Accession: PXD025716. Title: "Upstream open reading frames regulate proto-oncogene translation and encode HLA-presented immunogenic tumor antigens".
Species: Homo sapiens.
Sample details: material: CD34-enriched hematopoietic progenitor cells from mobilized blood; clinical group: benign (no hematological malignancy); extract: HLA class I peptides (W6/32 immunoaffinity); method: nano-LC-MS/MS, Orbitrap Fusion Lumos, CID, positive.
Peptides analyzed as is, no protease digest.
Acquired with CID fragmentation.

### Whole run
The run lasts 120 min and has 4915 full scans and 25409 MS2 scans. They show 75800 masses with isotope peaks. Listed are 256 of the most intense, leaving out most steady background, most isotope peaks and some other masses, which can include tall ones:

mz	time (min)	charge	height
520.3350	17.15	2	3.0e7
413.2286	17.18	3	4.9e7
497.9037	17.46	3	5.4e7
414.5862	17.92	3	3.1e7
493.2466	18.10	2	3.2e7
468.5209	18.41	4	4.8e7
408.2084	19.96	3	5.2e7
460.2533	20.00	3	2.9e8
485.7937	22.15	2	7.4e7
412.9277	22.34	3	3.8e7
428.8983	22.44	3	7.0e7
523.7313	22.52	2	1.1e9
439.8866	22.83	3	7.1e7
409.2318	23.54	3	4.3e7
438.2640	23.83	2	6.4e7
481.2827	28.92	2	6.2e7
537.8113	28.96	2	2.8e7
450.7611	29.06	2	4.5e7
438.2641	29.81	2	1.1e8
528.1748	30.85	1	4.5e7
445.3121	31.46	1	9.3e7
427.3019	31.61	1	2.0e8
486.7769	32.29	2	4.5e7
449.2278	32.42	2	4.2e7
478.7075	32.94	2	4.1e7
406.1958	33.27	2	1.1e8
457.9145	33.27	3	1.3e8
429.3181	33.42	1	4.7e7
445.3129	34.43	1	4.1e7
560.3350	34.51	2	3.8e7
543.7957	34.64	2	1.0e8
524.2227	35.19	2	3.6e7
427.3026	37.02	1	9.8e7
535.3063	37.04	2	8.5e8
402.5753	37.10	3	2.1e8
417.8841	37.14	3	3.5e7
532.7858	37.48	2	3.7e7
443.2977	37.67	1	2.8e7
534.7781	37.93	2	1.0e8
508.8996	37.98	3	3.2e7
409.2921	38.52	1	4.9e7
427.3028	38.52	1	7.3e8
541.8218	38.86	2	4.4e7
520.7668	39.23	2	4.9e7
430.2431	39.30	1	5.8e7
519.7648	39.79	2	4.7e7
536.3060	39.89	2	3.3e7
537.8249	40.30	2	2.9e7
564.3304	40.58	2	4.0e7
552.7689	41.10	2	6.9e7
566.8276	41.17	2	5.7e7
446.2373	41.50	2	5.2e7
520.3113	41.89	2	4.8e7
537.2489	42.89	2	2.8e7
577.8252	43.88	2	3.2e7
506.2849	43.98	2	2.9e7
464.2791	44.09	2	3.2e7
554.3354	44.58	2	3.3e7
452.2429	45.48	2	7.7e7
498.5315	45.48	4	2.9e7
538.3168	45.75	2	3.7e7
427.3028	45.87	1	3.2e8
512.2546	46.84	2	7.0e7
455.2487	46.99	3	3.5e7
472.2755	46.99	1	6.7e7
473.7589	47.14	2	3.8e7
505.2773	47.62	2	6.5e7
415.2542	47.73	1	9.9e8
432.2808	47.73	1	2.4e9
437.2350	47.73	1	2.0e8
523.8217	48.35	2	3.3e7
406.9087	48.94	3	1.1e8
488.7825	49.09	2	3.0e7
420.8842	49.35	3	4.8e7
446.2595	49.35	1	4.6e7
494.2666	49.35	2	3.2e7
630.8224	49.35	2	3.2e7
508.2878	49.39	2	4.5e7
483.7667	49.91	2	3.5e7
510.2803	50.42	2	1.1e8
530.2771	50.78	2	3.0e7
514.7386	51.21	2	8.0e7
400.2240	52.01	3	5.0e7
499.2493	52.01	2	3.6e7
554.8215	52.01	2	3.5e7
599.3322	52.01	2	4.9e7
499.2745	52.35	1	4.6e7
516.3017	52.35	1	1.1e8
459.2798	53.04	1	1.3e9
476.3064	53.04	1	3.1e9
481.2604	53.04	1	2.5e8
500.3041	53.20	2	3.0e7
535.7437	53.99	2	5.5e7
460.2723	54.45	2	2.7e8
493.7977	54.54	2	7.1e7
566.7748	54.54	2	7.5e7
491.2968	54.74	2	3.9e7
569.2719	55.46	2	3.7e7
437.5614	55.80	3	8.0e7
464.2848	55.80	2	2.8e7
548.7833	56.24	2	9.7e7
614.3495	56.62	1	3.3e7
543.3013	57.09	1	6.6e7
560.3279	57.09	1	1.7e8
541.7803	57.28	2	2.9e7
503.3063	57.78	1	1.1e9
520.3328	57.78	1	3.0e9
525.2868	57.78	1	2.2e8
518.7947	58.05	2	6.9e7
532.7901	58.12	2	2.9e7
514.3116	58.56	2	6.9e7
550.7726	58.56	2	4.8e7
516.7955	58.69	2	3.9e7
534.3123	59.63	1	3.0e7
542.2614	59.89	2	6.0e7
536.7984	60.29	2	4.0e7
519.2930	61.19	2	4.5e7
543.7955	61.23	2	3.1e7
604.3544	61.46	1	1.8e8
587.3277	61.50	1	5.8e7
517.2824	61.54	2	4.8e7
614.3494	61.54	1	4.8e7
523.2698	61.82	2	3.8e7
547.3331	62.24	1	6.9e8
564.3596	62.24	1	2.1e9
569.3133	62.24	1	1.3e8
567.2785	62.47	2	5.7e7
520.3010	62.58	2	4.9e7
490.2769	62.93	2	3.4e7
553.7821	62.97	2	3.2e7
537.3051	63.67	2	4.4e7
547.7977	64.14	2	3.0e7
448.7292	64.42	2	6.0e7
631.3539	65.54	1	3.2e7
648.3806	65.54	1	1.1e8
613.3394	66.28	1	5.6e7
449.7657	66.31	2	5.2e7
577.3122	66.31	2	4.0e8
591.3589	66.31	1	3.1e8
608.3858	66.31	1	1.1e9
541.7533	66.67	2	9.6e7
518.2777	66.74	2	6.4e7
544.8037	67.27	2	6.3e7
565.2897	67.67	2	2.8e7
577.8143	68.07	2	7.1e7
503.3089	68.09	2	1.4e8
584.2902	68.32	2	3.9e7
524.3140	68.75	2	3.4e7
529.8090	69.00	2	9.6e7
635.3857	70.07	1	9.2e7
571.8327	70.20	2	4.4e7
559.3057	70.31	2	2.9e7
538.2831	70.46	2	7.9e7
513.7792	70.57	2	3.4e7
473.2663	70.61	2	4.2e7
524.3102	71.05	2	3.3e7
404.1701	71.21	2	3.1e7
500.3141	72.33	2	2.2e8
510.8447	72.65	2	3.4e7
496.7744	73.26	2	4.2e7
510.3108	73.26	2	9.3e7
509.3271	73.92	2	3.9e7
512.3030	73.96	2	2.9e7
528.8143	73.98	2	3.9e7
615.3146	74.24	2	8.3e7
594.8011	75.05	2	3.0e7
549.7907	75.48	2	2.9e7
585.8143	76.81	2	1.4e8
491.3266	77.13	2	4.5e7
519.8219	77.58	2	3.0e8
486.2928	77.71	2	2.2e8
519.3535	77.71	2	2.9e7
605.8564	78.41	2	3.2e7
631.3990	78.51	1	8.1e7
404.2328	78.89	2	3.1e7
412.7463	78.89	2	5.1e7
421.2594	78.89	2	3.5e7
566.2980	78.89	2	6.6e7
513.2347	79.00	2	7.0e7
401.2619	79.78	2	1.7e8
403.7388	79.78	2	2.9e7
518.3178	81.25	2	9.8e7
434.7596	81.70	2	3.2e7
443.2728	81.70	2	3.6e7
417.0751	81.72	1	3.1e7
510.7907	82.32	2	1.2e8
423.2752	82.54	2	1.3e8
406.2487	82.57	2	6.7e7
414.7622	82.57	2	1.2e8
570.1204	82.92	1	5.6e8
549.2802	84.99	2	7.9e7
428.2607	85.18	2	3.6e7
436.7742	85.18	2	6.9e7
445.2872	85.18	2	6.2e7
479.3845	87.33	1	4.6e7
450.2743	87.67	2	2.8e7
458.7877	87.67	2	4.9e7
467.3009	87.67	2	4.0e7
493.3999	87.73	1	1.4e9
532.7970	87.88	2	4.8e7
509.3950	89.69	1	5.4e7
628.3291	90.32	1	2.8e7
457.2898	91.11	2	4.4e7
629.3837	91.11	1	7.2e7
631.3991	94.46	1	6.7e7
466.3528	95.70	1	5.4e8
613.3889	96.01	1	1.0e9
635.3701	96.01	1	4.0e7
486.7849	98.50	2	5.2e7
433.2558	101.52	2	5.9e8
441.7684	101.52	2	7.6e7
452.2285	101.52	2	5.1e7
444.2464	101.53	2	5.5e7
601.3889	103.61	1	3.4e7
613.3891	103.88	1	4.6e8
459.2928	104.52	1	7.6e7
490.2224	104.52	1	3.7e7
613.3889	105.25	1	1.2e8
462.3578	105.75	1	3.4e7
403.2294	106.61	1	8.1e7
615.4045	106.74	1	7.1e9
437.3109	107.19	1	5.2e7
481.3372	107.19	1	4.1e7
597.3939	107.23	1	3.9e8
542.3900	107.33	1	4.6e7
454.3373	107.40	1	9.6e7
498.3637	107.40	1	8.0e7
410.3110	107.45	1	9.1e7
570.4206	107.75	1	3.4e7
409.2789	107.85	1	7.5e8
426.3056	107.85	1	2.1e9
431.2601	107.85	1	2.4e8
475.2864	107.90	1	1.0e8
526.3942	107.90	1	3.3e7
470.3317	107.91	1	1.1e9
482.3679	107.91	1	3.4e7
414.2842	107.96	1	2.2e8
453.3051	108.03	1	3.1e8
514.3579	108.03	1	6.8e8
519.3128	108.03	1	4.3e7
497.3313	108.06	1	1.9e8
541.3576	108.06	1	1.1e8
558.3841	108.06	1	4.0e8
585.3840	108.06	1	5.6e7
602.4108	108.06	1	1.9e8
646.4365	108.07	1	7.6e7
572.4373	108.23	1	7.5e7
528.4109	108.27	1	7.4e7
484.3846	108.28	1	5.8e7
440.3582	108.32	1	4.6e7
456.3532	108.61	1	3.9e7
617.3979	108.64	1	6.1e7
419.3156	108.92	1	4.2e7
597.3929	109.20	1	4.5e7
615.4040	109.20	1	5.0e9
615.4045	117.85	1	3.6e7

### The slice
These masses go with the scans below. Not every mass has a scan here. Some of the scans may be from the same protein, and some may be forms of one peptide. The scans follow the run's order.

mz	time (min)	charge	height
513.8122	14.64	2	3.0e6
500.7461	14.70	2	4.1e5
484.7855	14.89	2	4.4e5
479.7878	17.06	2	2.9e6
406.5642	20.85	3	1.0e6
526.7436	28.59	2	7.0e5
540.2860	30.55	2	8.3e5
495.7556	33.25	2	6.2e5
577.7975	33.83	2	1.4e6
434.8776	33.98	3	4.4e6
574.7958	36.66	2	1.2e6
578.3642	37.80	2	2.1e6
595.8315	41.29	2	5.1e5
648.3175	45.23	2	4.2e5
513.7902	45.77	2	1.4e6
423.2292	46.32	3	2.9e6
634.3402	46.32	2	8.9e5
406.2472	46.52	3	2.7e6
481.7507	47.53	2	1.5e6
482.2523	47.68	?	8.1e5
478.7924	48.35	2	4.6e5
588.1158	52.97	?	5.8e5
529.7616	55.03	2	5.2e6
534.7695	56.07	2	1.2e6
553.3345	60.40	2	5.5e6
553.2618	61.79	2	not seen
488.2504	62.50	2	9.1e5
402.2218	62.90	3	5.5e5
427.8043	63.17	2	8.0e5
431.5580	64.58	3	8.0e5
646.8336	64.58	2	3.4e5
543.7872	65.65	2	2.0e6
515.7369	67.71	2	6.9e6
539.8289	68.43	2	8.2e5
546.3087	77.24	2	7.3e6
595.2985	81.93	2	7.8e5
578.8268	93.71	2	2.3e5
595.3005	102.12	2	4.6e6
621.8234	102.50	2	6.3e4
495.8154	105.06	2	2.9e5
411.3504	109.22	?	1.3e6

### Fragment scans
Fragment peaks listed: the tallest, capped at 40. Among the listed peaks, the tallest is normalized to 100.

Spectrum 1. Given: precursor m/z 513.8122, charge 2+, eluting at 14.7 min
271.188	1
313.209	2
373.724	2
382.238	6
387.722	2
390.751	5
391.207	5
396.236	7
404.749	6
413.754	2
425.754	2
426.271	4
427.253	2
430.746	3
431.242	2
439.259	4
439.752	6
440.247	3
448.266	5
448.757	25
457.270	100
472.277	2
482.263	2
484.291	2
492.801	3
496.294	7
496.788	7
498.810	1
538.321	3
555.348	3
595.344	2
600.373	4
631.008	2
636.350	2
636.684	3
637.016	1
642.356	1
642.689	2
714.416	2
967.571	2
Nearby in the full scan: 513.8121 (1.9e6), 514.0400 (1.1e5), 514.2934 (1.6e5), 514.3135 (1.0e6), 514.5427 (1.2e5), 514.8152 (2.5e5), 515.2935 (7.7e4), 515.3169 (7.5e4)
Candidate sequences:
* RRNKGPVSI [0.99]
Source protein: Splicing factor 3A subunit 1 (SF3A1, Q15459)
Matched peaks: b2+ 313.209, b7-NH3++ 396.236, b7++ 404.749, b3+ 427.253, b8-H2O++ 439.259, b8-NH3++ 439.752, b8++ 448.266, y5+ 472.277, b4-NH3+ 538.321, b4+ 555.348, b5-NH3+ 595.344, y6+ 600.373, y7+ 714.416

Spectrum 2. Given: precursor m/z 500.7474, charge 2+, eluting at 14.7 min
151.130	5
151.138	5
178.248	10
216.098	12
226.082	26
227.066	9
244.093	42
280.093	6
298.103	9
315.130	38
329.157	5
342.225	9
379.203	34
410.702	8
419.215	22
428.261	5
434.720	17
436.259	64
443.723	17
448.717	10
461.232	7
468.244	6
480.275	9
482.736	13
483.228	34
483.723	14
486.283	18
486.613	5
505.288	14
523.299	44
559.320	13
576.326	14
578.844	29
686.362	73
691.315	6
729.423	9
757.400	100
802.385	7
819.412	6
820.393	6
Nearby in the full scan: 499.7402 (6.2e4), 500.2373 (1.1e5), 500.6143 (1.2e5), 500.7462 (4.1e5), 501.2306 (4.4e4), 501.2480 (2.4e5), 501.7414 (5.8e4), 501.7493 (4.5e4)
Candidate sequences:
* NEAYGRKY [0.99]
Source protein: Tubulin beta-1 chain (TUBB1, Q9H4B7)
Matched peaks: a2+ 216.098, b2-H2O+ 226.082, b2-NH3+ 227.066, b2+ 244.093, b3-NH3+ 298.103, b3+ 315.130, internal GRK 342.225, y6++ 379.203, y7-H2O++ 434.720, y7++ 443.723, y4-H2O+ 505.288, y4+ 523.299, y5+ 686.362, b6+ 691.315, y6+ 757.400, b7-NH3+ 802.385, b7+ 819.412

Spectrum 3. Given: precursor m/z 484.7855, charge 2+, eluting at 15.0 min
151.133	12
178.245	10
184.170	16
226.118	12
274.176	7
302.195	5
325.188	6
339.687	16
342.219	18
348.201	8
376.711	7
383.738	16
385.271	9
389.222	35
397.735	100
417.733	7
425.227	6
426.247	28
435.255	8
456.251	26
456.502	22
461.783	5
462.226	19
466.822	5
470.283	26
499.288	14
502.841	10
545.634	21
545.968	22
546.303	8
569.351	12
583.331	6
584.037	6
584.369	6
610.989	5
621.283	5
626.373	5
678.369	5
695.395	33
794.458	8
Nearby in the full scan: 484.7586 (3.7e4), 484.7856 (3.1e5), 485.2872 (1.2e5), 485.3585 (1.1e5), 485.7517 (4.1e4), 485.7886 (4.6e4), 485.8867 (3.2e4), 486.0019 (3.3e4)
Candidate sequences:
* KRANPQVGV [0.99]
Source protein: X-ray repair cross-complementing protein 5 (XRCC5, P13010)
Matched peaks: internal PQ 226.118, y3+ 274.176, internal PQV 325.188, b6-NH3++ 339.687, b6++ 348.201, b7-NH3++ 389.222, b7++ 397.735, b8-NH3++ 417.733, b8++ 426.247, b4+ 470.283, y5+ 499.288, b6-NH3+ 678.369, b6+ 695.395, b7+ 794.458

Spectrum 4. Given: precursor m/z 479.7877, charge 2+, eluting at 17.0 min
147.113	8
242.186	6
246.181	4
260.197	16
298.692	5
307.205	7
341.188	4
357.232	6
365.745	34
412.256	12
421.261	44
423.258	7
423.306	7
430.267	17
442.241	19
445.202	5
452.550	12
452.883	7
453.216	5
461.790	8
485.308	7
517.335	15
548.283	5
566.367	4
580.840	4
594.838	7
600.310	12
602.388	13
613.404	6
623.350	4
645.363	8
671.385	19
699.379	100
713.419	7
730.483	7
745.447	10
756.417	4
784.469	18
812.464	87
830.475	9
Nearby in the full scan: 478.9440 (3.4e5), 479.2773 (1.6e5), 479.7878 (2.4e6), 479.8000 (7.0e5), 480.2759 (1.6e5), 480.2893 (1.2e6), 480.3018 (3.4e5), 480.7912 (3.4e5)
Candidate sequences:
* GRVETGVLK [0.99]
Source protein: Elongation factor 1-alpha 1 (EEF1A1, P68104) (or a close relative)
Matched peaks: y1+ 147.113, y2-H2O+ 242.186, y2+ 260.197, b7-H2O++ 341.188, b4+ 442.241, y5+ 517.335, b6+ 600.310, a7+ 671.385, b7+ 699.379, y7+ 745.447, a8+ 784.469, b8+ 812.464

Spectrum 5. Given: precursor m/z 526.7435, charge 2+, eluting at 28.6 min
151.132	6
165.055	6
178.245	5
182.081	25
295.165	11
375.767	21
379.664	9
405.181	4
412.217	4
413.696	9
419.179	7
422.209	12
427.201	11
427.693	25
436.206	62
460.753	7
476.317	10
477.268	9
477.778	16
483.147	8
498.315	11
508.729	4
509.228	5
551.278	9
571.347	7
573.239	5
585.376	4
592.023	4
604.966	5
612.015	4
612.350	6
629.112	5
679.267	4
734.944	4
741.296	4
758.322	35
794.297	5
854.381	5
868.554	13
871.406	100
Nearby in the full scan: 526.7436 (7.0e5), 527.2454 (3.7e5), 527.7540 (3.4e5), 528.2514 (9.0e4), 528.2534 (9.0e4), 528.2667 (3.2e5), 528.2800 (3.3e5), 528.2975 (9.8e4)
Candidate sequences:
* SGHYQNALY [0.90]
Source protein: Coatomer subunit alpha (COPA, P53621)
Matched peaks: y1+ 182.081, y2+ 295.165, b7++ 379.664, b8-H2O++ 427.201, b8-NH3++ 427.693, b8++ 436.206, b5+ 573.239, b7-NH3+ 741.296, b7+ 758.322, b8-NH3+ 854.381, b8+ 871.406

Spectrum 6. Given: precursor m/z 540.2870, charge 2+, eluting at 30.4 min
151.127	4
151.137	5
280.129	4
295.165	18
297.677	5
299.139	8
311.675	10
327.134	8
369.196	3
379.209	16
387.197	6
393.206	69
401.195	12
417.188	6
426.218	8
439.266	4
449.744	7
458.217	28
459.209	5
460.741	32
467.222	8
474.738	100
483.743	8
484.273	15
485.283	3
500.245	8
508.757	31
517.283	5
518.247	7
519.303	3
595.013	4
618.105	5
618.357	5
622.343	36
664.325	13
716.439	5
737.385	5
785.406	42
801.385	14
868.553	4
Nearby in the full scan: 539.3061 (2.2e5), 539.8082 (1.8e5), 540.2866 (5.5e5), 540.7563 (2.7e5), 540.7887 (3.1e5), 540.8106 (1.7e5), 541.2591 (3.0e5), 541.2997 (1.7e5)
Candidate sequences:
* GRIASHYYI [0.95]
Source protein: U5 small nuclear ribonucleoprotein 200 kDa helicase (SNRNP200, O75643)
Matched peaks: y2+ 295.165, internal YY-CO 299.139, b6++ 311.675, internal YY 327.134, b7++ 393.206, b8++ 474.738, b5+ 485.283, b6+ 622.343, b7+ 785.406

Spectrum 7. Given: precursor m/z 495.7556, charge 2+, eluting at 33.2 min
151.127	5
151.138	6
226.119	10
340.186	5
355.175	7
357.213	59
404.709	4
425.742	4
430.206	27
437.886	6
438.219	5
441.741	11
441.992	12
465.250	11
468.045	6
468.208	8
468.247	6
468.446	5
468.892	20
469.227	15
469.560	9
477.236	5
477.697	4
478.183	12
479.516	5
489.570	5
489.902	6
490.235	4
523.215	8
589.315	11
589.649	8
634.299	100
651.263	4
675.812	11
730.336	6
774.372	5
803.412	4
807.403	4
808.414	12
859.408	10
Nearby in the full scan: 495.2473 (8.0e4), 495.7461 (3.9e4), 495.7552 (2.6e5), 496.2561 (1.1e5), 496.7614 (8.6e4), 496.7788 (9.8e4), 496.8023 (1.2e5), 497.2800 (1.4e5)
Candidate sequences:
* ARSTSMPQL [0.90]
Source protein: Phosphatidylcholine transfer protein (PCTP, Q9UKL6)
Matched peaks: internal PQ 226.119, y3-NH3+ 340.186, y3+ 357.213, b8++ 430.206, b6+ 634.299, b8+ 859.408

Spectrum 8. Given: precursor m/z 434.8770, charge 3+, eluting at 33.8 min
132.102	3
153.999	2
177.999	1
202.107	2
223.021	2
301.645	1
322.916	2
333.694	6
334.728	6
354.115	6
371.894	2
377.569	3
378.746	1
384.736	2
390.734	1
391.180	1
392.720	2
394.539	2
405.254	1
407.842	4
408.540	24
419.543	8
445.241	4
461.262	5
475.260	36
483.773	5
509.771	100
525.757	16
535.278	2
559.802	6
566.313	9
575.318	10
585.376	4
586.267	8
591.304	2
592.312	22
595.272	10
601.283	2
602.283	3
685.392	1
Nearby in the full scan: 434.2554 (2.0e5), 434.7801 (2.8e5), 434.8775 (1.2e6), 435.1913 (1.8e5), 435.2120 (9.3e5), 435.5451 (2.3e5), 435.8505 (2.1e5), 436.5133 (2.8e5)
Candidate sequences: no peptide assigned

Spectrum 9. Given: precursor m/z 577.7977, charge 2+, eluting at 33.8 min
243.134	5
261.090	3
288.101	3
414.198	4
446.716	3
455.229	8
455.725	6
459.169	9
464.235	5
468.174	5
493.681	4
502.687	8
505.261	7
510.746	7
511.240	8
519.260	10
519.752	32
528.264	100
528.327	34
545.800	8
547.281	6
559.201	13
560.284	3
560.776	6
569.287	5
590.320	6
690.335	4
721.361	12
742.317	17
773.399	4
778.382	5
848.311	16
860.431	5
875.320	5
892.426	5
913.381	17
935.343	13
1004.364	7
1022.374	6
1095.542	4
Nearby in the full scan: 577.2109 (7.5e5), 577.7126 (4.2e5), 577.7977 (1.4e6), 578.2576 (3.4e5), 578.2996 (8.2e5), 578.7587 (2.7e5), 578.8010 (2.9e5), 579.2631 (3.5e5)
Candidate sequences:
* RRFFMGNQV [0.90]
Source protein: X-ray repair cross-complementing protein 5 (XRCC5, P13010)
Matched peaks: b7-NH3++ 446.716, b7++ 455.229, b8-NH3++ 510.746, b8++ 519.260, precursor-NH3++ 569.287, b4-NH3+ 590.320, b5-NH3+ 721.361, b6-NH3+ 778.382, b7-NH3+ 892.426

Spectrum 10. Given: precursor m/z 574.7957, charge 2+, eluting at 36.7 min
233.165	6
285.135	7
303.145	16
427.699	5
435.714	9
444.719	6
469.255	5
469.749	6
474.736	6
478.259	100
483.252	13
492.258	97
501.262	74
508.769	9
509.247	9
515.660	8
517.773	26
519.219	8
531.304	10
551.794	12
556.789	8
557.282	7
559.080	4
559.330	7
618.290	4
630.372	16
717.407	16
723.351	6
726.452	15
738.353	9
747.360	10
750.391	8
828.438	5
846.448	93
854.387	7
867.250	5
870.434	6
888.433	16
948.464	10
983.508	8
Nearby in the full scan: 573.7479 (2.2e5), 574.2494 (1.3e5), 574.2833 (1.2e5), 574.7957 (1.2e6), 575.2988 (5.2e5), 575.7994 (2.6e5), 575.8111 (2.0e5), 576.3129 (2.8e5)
Candidate sequences:
* IFNRVSEHF [0.98]
Source protein: Tubulin beta-1 chain (TUBB1, Q9H4B7)
Matched peaks: a2+ 233.165, y2-H2O+ 285.135, y2+ 303.145, y7-H2O++ 435.714, y7++ 444.719, b8-H2O++ 483.252, b8++ 492.258, y8-H2O++ 509.247, y4+ 519.219, b4+ 531.304, y5+ 618.290, b5+ 630.372, b6+ 717.407, b7-H2O+ 828.438, b7+ 846.448, y7+ 888.433, b8+ 983.508

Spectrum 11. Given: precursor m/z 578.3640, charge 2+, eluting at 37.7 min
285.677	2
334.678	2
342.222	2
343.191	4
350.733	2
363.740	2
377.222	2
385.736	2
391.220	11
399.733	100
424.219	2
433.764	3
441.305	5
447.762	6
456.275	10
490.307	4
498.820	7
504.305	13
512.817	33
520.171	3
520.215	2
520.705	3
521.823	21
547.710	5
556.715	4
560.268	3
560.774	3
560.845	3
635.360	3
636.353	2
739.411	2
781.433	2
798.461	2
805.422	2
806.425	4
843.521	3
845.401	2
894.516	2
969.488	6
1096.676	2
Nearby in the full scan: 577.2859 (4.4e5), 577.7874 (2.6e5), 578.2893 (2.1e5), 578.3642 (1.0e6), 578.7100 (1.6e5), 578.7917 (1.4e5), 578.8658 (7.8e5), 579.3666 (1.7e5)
Candidate sequences:
* RRKEIDLLL [0.99]
Source protein: U5 small nuclear ribonucleoprotein 200 kDa helicase (SNRNP200, O75643)
Matched peaks: b4++ 285.677, b5++ 342.222, b6-NH3++ 391.220, b6++ 399.733, b3+ 441.305, b7-NH3++ 447.762, b7++ 456.275, b8-NH3++ 504.305, b8++ 512.817, b6-NH3+ 781.433, b6+ 798.461, y7+ 843.521, b7-NH3+ 894.516

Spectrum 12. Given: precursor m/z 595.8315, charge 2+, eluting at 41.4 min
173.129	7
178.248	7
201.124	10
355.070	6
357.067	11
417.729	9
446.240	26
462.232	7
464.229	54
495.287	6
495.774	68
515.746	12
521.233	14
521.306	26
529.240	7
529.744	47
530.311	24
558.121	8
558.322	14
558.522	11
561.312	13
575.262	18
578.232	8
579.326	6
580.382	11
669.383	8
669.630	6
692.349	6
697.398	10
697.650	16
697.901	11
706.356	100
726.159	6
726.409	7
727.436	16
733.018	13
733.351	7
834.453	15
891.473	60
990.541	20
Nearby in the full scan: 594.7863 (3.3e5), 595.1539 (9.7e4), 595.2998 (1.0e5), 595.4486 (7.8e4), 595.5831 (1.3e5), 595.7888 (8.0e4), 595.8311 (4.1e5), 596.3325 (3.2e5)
Candidate sequences:
* SLVGKLEGTRM [0.99]
Source protein: U5 small nuclear ribonucleoprotein 200 kDa helicase (SNRNP200, O75643)
Matched peaks: a2+ 173.129, b2+ 201.124, y7++ 417.729, y8++ 446.240, y4+ 464.229, y9++ 495.774, b10++ 521.306, y5-H2O+ 575.262, b6-H2O+ 580.382, y6+ 706.356, b7+ 727.436, y7+ 834.453, y8+ 891.473, y9+ 990.541

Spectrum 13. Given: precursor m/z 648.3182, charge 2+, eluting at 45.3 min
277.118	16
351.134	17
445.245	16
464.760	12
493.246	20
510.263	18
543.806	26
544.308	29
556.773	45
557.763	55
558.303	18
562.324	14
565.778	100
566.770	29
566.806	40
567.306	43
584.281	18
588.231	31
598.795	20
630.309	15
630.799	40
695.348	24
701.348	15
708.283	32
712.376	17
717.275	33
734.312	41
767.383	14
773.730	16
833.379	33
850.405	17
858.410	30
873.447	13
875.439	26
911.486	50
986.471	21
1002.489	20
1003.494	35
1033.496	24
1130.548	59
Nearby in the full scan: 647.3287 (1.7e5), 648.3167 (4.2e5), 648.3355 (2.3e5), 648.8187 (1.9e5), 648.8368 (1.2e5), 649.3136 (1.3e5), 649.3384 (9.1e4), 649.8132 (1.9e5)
Candidate sequences:
* VYTVVSSHEQF [0.99]
Source protein: Integrin alpha-X (ITGAX, P20702)
Matched peaks: y2-NH3+ 277.118, b4-H2O+ 445.245, b5-H2O+ 544.308, b10-H2O++ 556.773, b5+ 562.324, b10++ 565.778, y6+ 734.312, y7+ 833.379, b8+ 873.447, b9+ 1002.489, y9+ 1033.496, b10+ 1130.548

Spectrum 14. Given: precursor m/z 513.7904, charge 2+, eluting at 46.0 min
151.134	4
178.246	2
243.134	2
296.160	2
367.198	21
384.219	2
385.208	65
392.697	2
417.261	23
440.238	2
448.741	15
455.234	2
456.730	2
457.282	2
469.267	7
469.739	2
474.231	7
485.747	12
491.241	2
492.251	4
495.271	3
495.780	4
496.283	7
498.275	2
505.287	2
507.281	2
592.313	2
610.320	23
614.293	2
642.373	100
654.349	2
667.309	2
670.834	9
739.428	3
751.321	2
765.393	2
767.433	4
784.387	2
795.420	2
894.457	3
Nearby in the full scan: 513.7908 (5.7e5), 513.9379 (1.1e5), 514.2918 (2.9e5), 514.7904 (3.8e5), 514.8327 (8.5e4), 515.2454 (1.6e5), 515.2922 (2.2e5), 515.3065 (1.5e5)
Candidate sequences:
* RLFPGAPPTA [0.90]
Source protein: Transcription factor JunD (JUND, P17535)
Matched peaks: internal PPT 296.160, y4-H2O+ 367.198, y4+ 385.208, b3+ 417.261, b9++ 469.267, y7-H2O+ 592.313, y7+ 610.320, b6+ 642.373, b7+ 739.428

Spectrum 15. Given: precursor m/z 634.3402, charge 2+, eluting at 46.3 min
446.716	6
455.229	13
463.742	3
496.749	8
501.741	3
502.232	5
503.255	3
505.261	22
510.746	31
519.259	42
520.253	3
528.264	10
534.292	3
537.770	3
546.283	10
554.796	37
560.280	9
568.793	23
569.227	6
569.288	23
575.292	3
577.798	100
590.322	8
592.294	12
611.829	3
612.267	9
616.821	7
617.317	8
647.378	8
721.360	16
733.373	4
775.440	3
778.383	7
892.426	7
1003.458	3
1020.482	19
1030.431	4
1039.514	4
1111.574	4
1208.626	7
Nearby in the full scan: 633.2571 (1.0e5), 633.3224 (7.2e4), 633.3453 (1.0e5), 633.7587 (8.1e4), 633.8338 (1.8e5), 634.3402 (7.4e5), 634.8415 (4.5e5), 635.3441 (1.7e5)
Candidate sequences:
* RRFFMGNQVL [0.90]
Source protein: X-ray repair cross-complementing protein 5 (XRCC5, P13010)
Matched peaks: b7-NH3++ 446.716, b7++ 455.229, b8-NH3++ 510.746, b8++ 519.259, b9-NH3++ 560.280, b9++ 568.793, b4-NH3+ 590.322, b5-NH3+ 721.360, b6-NH3+ 778.383, b7-NH3+ 892.426, b8-NH3+ 1020.482, y9+ 1111.574

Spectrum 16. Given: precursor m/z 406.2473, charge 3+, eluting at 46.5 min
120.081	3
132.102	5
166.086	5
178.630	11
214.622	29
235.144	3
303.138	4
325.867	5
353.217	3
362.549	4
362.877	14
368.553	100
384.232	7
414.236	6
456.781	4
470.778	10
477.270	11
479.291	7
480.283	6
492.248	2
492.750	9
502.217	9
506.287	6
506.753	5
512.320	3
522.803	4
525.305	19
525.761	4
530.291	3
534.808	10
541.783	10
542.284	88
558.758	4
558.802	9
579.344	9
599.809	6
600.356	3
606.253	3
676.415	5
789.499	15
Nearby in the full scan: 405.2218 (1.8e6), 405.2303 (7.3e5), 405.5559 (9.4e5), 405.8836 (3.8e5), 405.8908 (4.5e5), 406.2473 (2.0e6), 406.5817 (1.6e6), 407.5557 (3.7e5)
Candidate sequences:
* RRDFLRLQL [0.90]
Source protein: TRAF2 and NCK-interacting protein kinase (TNIK, Q9UKE5)
Matched peaks: immonium F 120.081, y1+ 132.102, b3++ 214.622, b6-NH3++ 414.236, b7-NH3++ 470.778, b7++ 479.291, y4-NH3+ 512.320, b8-NH3++ 534.808, y6+ 789.499

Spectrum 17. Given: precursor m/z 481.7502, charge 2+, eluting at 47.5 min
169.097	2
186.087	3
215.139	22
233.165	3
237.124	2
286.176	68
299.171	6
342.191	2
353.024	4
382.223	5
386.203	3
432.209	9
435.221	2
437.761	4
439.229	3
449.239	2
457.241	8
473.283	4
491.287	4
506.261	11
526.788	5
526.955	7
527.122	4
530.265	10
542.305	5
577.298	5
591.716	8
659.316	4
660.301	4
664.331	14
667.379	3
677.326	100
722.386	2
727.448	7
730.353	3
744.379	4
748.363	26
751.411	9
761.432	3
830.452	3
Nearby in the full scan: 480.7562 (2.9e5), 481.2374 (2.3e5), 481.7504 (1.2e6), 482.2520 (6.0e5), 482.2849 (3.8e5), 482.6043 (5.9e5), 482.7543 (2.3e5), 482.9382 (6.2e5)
Candidate sequences:
* GQISAGYAPV [0.99]
Source protein: Elongation factor 1-alpha 1 (EEF1A1, P68104) (or a close relative)
Matched peaks: internal AP 169.097, b2+ 186.087, y2+ 215.139, y3+ 286.176, b3+ 299.171, b4+ 386.203, b5-H2O+ 439.229, y4+ 449.239, b5+ 457.241, y5+ 506.261, y6+ 577.298, b7-H2O+ 659.316, b7-NH3+ 660.301, y7+ 664.331, b7+ 677.326, b8-H2O+ 730.353, b8+ 748.363

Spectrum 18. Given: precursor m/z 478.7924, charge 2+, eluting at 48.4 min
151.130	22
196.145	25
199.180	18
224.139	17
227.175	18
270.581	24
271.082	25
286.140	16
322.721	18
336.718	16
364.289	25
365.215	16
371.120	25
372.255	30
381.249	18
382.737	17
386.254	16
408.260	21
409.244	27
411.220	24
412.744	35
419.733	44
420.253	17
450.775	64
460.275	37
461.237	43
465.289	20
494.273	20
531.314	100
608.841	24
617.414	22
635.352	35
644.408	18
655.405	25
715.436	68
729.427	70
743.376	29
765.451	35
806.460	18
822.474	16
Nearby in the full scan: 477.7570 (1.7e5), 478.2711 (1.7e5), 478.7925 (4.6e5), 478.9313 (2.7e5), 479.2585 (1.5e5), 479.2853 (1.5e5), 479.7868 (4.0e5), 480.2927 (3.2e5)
Candidate sequences:
* QLALKVEGV [0.99]
Source protein: Integrator complex subunit 7 (INTS7, Q9NVH2)
Matched peaks: b2-H2O+ 224.139, y3-H2O+ 286.140, b7-H2O++ 382.737, b4-H2O+ 408.260, b4-NH3+ 409.244, b8++ 420.253, y5+ 531.314, y6+ 644.408, y7+ 715.436, b7-NH3+ 765.451, b8-NH3+ 822.474

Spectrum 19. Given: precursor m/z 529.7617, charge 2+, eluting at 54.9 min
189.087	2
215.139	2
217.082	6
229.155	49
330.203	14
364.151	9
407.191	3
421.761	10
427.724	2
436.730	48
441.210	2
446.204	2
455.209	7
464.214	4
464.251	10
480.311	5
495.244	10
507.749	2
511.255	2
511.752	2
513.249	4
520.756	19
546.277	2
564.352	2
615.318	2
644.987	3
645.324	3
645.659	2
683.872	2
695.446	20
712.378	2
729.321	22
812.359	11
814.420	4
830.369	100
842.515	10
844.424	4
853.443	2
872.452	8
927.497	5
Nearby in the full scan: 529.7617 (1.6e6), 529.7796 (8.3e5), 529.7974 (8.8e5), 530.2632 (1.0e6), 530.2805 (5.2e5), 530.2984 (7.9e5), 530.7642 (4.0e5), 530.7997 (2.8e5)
Candidate sequences:
* HFDISETPI [0.99]
Source protein: Protein furry homolog (FRY, Q5TBA9) (or a close relative)
Matched peaks: y2+ 229.155, y3+ 330.203, b8-H2O++ 455.209, b8++ 464.214, b4+ 513.249, precursor-H2O++ 520.756, y5+ 546.277, b6+ 729.321, b7-H2O+ 812.359, b7+ 830.369
Likely also present: SEFPKPQIL (2+, m/z 529.80): b2+ 217.082, b3+ 364.151, y6+ 695.446, y7+ 842.515, b8+ 927.497

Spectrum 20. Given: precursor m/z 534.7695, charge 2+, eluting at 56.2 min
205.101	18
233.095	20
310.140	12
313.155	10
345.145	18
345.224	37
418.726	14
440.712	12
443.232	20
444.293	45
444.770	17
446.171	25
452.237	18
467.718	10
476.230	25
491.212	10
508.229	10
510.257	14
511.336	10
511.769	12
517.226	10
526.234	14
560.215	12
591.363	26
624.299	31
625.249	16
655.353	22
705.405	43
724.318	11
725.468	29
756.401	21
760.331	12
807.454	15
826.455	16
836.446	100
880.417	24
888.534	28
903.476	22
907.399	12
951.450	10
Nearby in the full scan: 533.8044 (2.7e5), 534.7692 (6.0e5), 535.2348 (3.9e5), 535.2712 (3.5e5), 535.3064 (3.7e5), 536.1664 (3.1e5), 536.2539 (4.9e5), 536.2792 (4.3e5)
Candidate sequences:
* TMMNFVRAV [0.99]
Source protein: Integrin alpha-X (ITGAX, P20702)
Matched peaks: a2+ 205.101, b2+ 233.095, y3+ 345.224, y7++ 418.726, b7++ 440.712, y4+ 444.293, b8-NH3++ 467.718, b8++ 476.230, y5+ 591.363, b5+ 625.249, y6+ 705.405, b6+ 724.318, y7+ 836.446, b7+ 880.417, b8+ 951.450

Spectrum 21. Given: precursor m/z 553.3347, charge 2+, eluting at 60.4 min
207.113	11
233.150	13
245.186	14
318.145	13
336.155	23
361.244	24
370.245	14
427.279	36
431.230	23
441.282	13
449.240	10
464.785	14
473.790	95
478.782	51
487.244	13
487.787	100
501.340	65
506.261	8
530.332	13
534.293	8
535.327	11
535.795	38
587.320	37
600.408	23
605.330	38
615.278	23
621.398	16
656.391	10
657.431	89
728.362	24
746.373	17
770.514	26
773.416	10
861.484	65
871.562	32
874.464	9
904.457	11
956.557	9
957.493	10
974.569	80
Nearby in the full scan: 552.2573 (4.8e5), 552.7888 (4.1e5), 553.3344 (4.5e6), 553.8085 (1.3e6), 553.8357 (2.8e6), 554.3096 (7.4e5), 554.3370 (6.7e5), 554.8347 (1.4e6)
Candidate sequences:
* AYTLGVKQLI [0.99]
Source protein: Elongation factor 1-alpha 1 (EEF1A1, P68104) (or a close relative)
Matched peaks: a2+ 207.113, y2+ 245.186, b3-H2O+ 318.145, b3+ 336.155, internal KQL 370.245, y8-H2O++ 427.279, b4-H2O+ 431.230, b4+ 449.240, b9-H2O++ 478.782, b9++ 487.787, y4+ 501.340, b5+ 506.261, b6-H2O+ 587.320, y5+ 600.408, b6+ 605.330, y6+ 657.431, y7+ 770.514, b8+ 861.484, y8+ 871.562, b9-H2O+ 956.557, b9+ 974.569
Likely also present: EEVQFLKTL (2+, m/z 553.81): y2+ 233.150, y3+ 361.244, y5+ 621.398, b6+ 746.373, b7+ 874.464

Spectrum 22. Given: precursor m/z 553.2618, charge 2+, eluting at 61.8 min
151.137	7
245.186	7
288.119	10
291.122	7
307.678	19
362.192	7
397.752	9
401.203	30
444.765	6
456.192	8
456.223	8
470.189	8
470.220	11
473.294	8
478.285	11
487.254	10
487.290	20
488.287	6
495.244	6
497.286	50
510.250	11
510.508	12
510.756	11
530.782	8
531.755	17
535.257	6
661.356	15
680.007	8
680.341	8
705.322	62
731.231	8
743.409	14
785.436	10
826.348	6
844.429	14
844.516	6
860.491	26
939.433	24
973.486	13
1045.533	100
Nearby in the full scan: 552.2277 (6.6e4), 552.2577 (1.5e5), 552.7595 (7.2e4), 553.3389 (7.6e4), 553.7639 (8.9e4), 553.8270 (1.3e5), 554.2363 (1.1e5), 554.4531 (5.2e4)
Candidate sequences:
* SEALPGDNVGF [0.60]
Source protein: Elongation factor 1-alpha 1 (EEF1A1, P68104) (or a close relative), if the peptide is right
Matched peaks: b3+ 288.119, b4+ 401.203, y7+ 705.322

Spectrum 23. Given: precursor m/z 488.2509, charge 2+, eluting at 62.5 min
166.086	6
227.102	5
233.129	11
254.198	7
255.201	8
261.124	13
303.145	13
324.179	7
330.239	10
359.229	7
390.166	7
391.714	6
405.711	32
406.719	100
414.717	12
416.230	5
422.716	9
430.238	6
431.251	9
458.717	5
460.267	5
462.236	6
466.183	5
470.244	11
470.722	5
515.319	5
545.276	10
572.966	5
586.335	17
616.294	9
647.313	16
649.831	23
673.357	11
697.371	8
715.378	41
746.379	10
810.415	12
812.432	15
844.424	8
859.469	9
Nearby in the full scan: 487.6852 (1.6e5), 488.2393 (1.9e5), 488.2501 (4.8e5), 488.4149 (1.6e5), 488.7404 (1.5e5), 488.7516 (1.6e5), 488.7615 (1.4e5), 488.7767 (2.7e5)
Candidate sequences:
* YPEVALHF [0.99]
Source protein: Coatomer subunit alpha (COPA, P53621)
Matched peaks: y1+ 166.086, internal PE 227.102, a2+ 233.129, b2+ 261.124, y2+ 303.145, b3+ 390.166, b7++ 405.711, y7++ 406.719, y3+ 416.230, y5+ 586.335, b6+ 673.357, y6-H2O+ 697.371, y6+ 715.378, b7+ 810.415, y7+ 812.432

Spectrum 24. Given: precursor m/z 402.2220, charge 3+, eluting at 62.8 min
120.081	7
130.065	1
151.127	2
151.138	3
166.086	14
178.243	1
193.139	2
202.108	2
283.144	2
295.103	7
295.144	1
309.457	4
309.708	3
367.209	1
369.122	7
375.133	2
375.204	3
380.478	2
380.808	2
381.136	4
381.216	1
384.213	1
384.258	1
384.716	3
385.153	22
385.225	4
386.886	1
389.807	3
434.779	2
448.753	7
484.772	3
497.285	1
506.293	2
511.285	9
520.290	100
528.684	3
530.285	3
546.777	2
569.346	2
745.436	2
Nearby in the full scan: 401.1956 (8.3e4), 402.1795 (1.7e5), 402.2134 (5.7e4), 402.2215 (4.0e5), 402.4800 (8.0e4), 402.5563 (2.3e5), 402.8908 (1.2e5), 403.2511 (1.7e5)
Candidate sequences:
* FFKRIFEAF [0.90]
Source protein: Splicing factor 3B subunit 2 (SF3B2, Q13435)
Matched peaks: immonium F 120.081, y1+ 166.086, b2+ 295.144, b7++ 484.772, b8-H2O++ 511.285, b8++ 520.290

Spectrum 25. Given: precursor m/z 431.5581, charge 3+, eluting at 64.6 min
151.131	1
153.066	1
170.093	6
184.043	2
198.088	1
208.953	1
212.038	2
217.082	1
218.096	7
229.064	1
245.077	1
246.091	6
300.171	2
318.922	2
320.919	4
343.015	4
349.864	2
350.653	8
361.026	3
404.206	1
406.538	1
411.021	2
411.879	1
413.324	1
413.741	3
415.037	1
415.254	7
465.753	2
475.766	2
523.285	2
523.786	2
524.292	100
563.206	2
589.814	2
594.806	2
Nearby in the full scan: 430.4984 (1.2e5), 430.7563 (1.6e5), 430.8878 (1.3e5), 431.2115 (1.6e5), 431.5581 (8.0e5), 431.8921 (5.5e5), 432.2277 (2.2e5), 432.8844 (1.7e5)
Candidate sequences:
* NMPWFKGWKV [0.90]
Source protein: Elongation factor 1-alpha 1 (EEF1A1, P68104) (or a close relative)
Matched peaks: a2+ 218.096, b2-NH3+ 229.064, b2+ 246.091, y8+++ 349.864, y7++ 475.766, y8++ 524.292, y9++ 589.814

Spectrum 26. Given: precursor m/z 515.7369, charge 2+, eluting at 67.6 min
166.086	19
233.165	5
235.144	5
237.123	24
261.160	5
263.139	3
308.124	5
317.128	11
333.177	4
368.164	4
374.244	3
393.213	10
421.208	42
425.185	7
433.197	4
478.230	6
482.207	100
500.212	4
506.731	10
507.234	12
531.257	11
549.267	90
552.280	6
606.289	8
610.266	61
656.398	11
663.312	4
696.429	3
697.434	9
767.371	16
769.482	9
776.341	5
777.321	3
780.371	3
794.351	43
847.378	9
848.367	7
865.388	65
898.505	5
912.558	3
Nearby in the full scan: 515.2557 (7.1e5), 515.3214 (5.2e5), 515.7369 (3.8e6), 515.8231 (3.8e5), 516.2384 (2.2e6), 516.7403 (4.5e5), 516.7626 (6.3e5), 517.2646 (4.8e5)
Candidate sequences:
* SYGLQGGMAF [0.99]
Source protein: Atlastin-3 (ATL3, Q6DD88)
Matched peaks: y1+ 166.086, y2+ 237.123, b3+ 308.124, internal GGMA 317.128, y3+ 368.164, a4+ 393.213, b4+ 421.208, y4+ 425.185, y5+ 482.207, precursor-H2O++ 506.731, precursor-H2O++ isotope 507.234, b5-H2O+ 531.257, b5+ 549.267, b6+ 606.289, y6+ 610.266, b7+ 663.312, b8-H2O+ 776.341, b8-NH3+ 777.321, y8+ 780.371, b8+ 794.351, b9-H2O+ 847.378, b9-NH3+ 848.367, b9+ 865.388

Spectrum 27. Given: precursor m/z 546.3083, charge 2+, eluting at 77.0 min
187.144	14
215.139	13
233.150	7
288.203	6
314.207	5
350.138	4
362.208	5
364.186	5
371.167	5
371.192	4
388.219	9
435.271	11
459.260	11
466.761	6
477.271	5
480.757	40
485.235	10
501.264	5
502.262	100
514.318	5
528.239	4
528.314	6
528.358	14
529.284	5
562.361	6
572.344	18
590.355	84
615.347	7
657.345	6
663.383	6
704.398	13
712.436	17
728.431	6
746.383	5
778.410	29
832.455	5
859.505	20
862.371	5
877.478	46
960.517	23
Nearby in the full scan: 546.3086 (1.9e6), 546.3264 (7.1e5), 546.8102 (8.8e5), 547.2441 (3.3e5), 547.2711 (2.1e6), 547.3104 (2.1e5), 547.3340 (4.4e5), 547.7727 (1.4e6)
Candidate sequences:
* YLSLLNQQL [0.99]
Source protein: U5 small nuclear ribonucleoprotein 200 kDa helicase (SNRNP200, O75643)
Matched peaks: b3+ 364.186, internal NQQ 371.167, y3-NH3+ 371.192, y3+ 388.219, b4-H2O+ 459.260, b4+ 477.271, y4-NH3+ 485.235, y4+ 502.262, a5+ 562.361, b5-H2O+ 572.344, b5+ 590.355, y5+ 615.347, b6+ 704.398, y6+ 728.431, b7+ 832.455, b8+ 960.517
Likely also present: TLVDEVFRI (2+, m/z 546.31): b2+ 215.139, y2+ 288.203, b3+ 314.207, y3+ 435.271, b6+ 657.345, y5+ 663.383, y6+ 778.410, y7+ 877.478

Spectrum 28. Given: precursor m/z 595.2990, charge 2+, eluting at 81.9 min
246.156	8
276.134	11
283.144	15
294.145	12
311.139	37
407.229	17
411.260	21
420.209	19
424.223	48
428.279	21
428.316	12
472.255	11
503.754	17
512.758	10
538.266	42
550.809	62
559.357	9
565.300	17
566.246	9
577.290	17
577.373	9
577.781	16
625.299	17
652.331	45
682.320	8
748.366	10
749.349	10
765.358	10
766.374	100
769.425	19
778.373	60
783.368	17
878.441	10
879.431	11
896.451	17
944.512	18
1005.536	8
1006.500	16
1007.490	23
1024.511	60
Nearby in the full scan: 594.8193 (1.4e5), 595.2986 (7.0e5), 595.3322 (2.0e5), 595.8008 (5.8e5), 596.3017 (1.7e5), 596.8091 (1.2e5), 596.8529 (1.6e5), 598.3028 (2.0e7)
Candidate sequences:
* FYINSGTLQF [0.99]
Source protein: Ubinuclein-1 (UBN1, Q9NPG3)
Matched peaks: y2-H2O+ 276.134, a2+ 283.144, y2+ 294.145, b2+ 311.139, y3+ 407.229, b3+ 424.223, b4+ 538.266, y5+ 565.300, b5+ 625.299, y6+ 652.331, b6+ 682.320, y7-H2O+ 748.366, y7-NH3+ 749.349, b7-H2O+ 765.358, y7+ 766.374, b7+ 783.368, b8-H2O+ 878.441, b8-NH3+ 879.431, b8+ 896.451, b9-H2O+ 1006.500, b9-NH3+ 1007.490, b9+ 1024.511

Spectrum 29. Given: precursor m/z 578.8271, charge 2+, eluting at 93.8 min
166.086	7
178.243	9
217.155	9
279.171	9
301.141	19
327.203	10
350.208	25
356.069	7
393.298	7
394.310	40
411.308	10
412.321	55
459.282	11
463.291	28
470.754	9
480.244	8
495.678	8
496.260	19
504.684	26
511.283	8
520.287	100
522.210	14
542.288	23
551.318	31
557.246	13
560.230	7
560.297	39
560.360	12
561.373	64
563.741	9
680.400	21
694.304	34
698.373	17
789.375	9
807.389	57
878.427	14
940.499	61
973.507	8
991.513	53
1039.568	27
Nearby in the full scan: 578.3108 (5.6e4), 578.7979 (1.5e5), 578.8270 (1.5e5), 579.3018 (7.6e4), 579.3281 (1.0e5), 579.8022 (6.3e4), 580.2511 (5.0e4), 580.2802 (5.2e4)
Candidate sequences:
* ELIENVLEVV [0.90]
Source protein: Tubulin beta-1 chain (TUBB1, Q9H4B7)
Matched peaks: y2+ 217.155, y4+ 459.282, b6+ 698.373, b8+ 940.499, b9+ 1039.568

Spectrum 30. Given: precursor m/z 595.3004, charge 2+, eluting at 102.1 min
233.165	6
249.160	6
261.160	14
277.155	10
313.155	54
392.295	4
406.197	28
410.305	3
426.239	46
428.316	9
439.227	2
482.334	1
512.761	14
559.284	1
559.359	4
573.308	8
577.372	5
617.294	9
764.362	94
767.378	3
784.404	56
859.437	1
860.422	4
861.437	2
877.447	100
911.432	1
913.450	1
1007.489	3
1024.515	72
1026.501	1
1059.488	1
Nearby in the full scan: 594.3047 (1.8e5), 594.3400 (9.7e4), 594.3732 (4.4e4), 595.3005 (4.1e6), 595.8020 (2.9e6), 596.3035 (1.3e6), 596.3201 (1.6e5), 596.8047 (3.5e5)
Candidate sequences:
* IYEPNFIFF [0.99]
Source protein: Splicing factor 3B subunit 2 (SF3B2, Q13435)
Matched peaks: internal FI-CO 233.165, a2+ 249.160, internal FI 261.160, b2+ 277.155, y2+ 313.155, b3+ 406.197, y3+ 426.239, y4+ 573.308, b5+ 617.294, b6+ 764.362, y6-NH3+ 767.378, y6+ 784.404, b7-H2O+ 859.437, b7-NH3+ 860.422, b7+ 877.447, y7+ 913.450, b8-NH3+ 1007.489, b8+ 1024.515, y8-NH3+ 1059.488

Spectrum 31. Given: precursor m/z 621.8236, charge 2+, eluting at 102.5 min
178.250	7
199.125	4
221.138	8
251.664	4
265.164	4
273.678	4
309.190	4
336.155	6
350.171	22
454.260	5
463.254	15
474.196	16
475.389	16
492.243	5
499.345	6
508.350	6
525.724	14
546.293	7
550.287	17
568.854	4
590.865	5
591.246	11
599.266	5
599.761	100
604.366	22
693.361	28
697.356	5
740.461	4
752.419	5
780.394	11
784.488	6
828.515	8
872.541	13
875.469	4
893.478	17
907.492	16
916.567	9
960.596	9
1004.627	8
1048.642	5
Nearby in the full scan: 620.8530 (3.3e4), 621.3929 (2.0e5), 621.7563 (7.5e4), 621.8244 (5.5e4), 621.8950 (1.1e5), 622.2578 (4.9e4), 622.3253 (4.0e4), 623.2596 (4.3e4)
Candidate sequences:
* TYAPLFSLPSF [0.99]
Source protein: Serine/threonine-protein kinase SMG1 (SMG1, Q96Q15)
Matched peaks: b3+ 336.155, y3+ 350.171, y4+ 463.254, b5+ 546.293, y5+ 550.287, b6+ 693.361, y6+ 697.356, b7+ 780.394, b8-H2O+ 875.469, b8+ 893.478, y8+ 907.492

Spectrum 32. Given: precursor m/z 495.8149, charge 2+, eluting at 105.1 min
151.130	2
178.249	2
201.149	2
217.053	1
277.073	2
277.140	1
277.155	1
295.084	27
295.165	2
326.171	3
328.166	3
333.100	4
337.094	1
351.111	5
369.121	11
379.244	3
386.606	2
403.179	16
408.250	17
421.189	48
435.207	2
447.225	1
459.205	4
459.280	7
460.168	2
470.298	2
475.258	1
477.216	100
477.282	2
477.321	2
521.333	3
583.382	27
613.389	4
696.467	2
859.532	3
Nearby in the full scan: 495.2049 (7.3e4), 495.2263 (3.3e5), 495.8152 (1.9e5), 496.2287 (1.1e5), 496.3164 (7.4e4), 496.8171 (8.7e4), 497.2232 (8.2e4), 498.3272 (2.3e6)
Candidate sequences:
* SLVGLLLYL [0.25]
* LDKLLLYL [0.25]
* AVSLVLLYL [0.20]
* LGVLSILYI [0.05]
Matched peaks under the best match: y2-H2O+ 277.155, y2+ 295.165, y3+ 408.250, b5+ 470.298, y4+ 521.333, b6+ 583.382, b7+ 696.467, b8+ 859.532

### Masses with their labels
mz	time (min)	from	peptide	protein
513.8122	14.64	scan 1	RRNKGPVSI	SF3A1
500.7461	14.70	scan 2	NEAYGRKY	TUBB1
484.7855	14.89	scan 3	KRANPQVGV	XRCC5
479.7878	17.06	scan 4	GRVETGVLK	EEF1A1 (or a close relative)
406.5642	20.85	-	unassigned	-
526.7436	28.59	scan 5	SGHYQNALY	COPA
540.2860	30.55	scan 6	GRIASHYYI	SNRNP200
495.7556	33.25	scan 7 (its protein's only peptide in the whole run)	ARSTSMPQL	PCTP (rests on one peptide)
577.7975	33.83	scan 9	RRFFMGNQV	XRCC5
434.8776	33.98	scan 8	unassigned	-
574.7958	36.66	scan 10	IFNRVSEHF	TUBB1
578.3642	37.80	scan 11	RRKEIDLLL	SNRNP200
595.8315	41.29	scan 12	SLVGKLEGTRM	SNRNP200
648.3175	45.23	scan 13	VYTVVSSHEQF	ITGAX
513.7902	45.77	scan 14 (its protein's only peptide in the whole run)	RLFPGAPPTA	JUND (rests on one peptide)
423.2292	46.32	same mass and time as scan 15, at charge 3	RRFFMGNQVL	XRCC5
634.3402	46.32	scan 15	RRFFMGNQVL	XRCC5
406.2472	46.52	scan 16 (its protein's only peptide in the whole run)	RRDFLRLQL	TNIK (rests on one peptide)
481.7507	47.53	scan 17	GQISAGYAPV	EEF1A1 (or a close relative)
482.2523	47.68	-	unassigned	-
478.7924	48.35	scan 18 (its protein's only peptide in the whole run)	QLALKVEGV	INTS7 (rests on one peptide)
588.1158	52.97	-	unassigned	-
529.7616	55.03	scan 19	HFDISETPI	FRY (or a close relative)
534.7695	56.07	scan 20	TMMNFVRAV	ITGAX
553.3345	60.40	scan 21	AYTLGVKQLI	EEF1A1 (or a close relative)
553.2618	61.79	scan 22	SEALPGDNVGF (uncertain)	EEF1A1 (or a close relative), if the peptide is right
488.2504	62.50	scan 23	YPEVALHF	COPA
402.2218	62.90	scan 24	FFKRIFEAF	SF3B2
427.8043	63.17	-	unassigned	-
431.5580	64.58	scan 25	NMPWFKGWKV	EEF1A1 (or a close relative)
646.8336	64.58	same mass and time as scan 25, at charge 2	NMPWFKGWKV	EEF1A1 (or a close relative)
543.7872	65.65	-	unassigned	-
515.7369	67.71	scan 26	SYGLQGGMAF	ATL3
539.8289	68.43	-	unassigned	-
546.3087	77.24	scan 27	YLSLLNQQL	SNRNP200
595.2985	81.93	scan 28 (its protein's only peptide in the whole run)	FYINSGTLQF	UBN1 (rests on one peptide)
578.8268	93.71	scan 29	ELIENVLEVV	TUBB1
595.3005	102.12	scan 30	IYEPNFIFF	SF3B2
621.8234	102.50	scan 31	TYAPLFSLPSF	SMG1
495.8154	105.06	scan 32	SLVGLLLYL (only a guess)	-
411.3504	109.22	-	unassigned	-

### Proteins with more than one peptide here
- Scans 2, 10 and 29: 3 peptides of Tubulin beta-1 chain (TUBB1, Q9H4B7). These scans cover residues 52-59, 111-120 and 377-385 of its 451 residues.
- Scans 3, 9 and 15: 3 peptides of X-ray repair cross-complementing protein 5 (XRCC5, P13010). These scans cover residues 353-362 and 399-407 of its 732 residues.
- Scans 4, 17, 21 and 25: 4 peptides of Elongation factor 1-alpha 1 (EEF1A1, P68104). These scans cover residues 140-149, 207-216, 265-273 and 351-360 of its 462 residues. Each could also come from a close relative. Scan 22 may belong here too.
- Scans 5 and 23: 2 peptides of Coatomer subunit alpha (COPA, P53621). These scans cover residues 634-641 and 730-738 of its 1224 residues.
- Scans 6, 11, 12 and 27: 4 peptides of U5 small nuclear ribonucleoprotein 200 kDa helicase (SNRNP200, O75643). These scans cover residues 42-52, 153-161, 879-887 and 985-993 of its 2136 residues.
- Scans 13 and 20: 2 peptides of Integrin alpha-X (ITGAX, P20702). These scans cover residues 169-177 and 924-934 of its 1163 residues.
- Scans 24 and 30: 2 peptides of Splicing factor 3B subunit 2 (SF3B2, Q13435). These scans cover residues 378-393 of its 895 residues.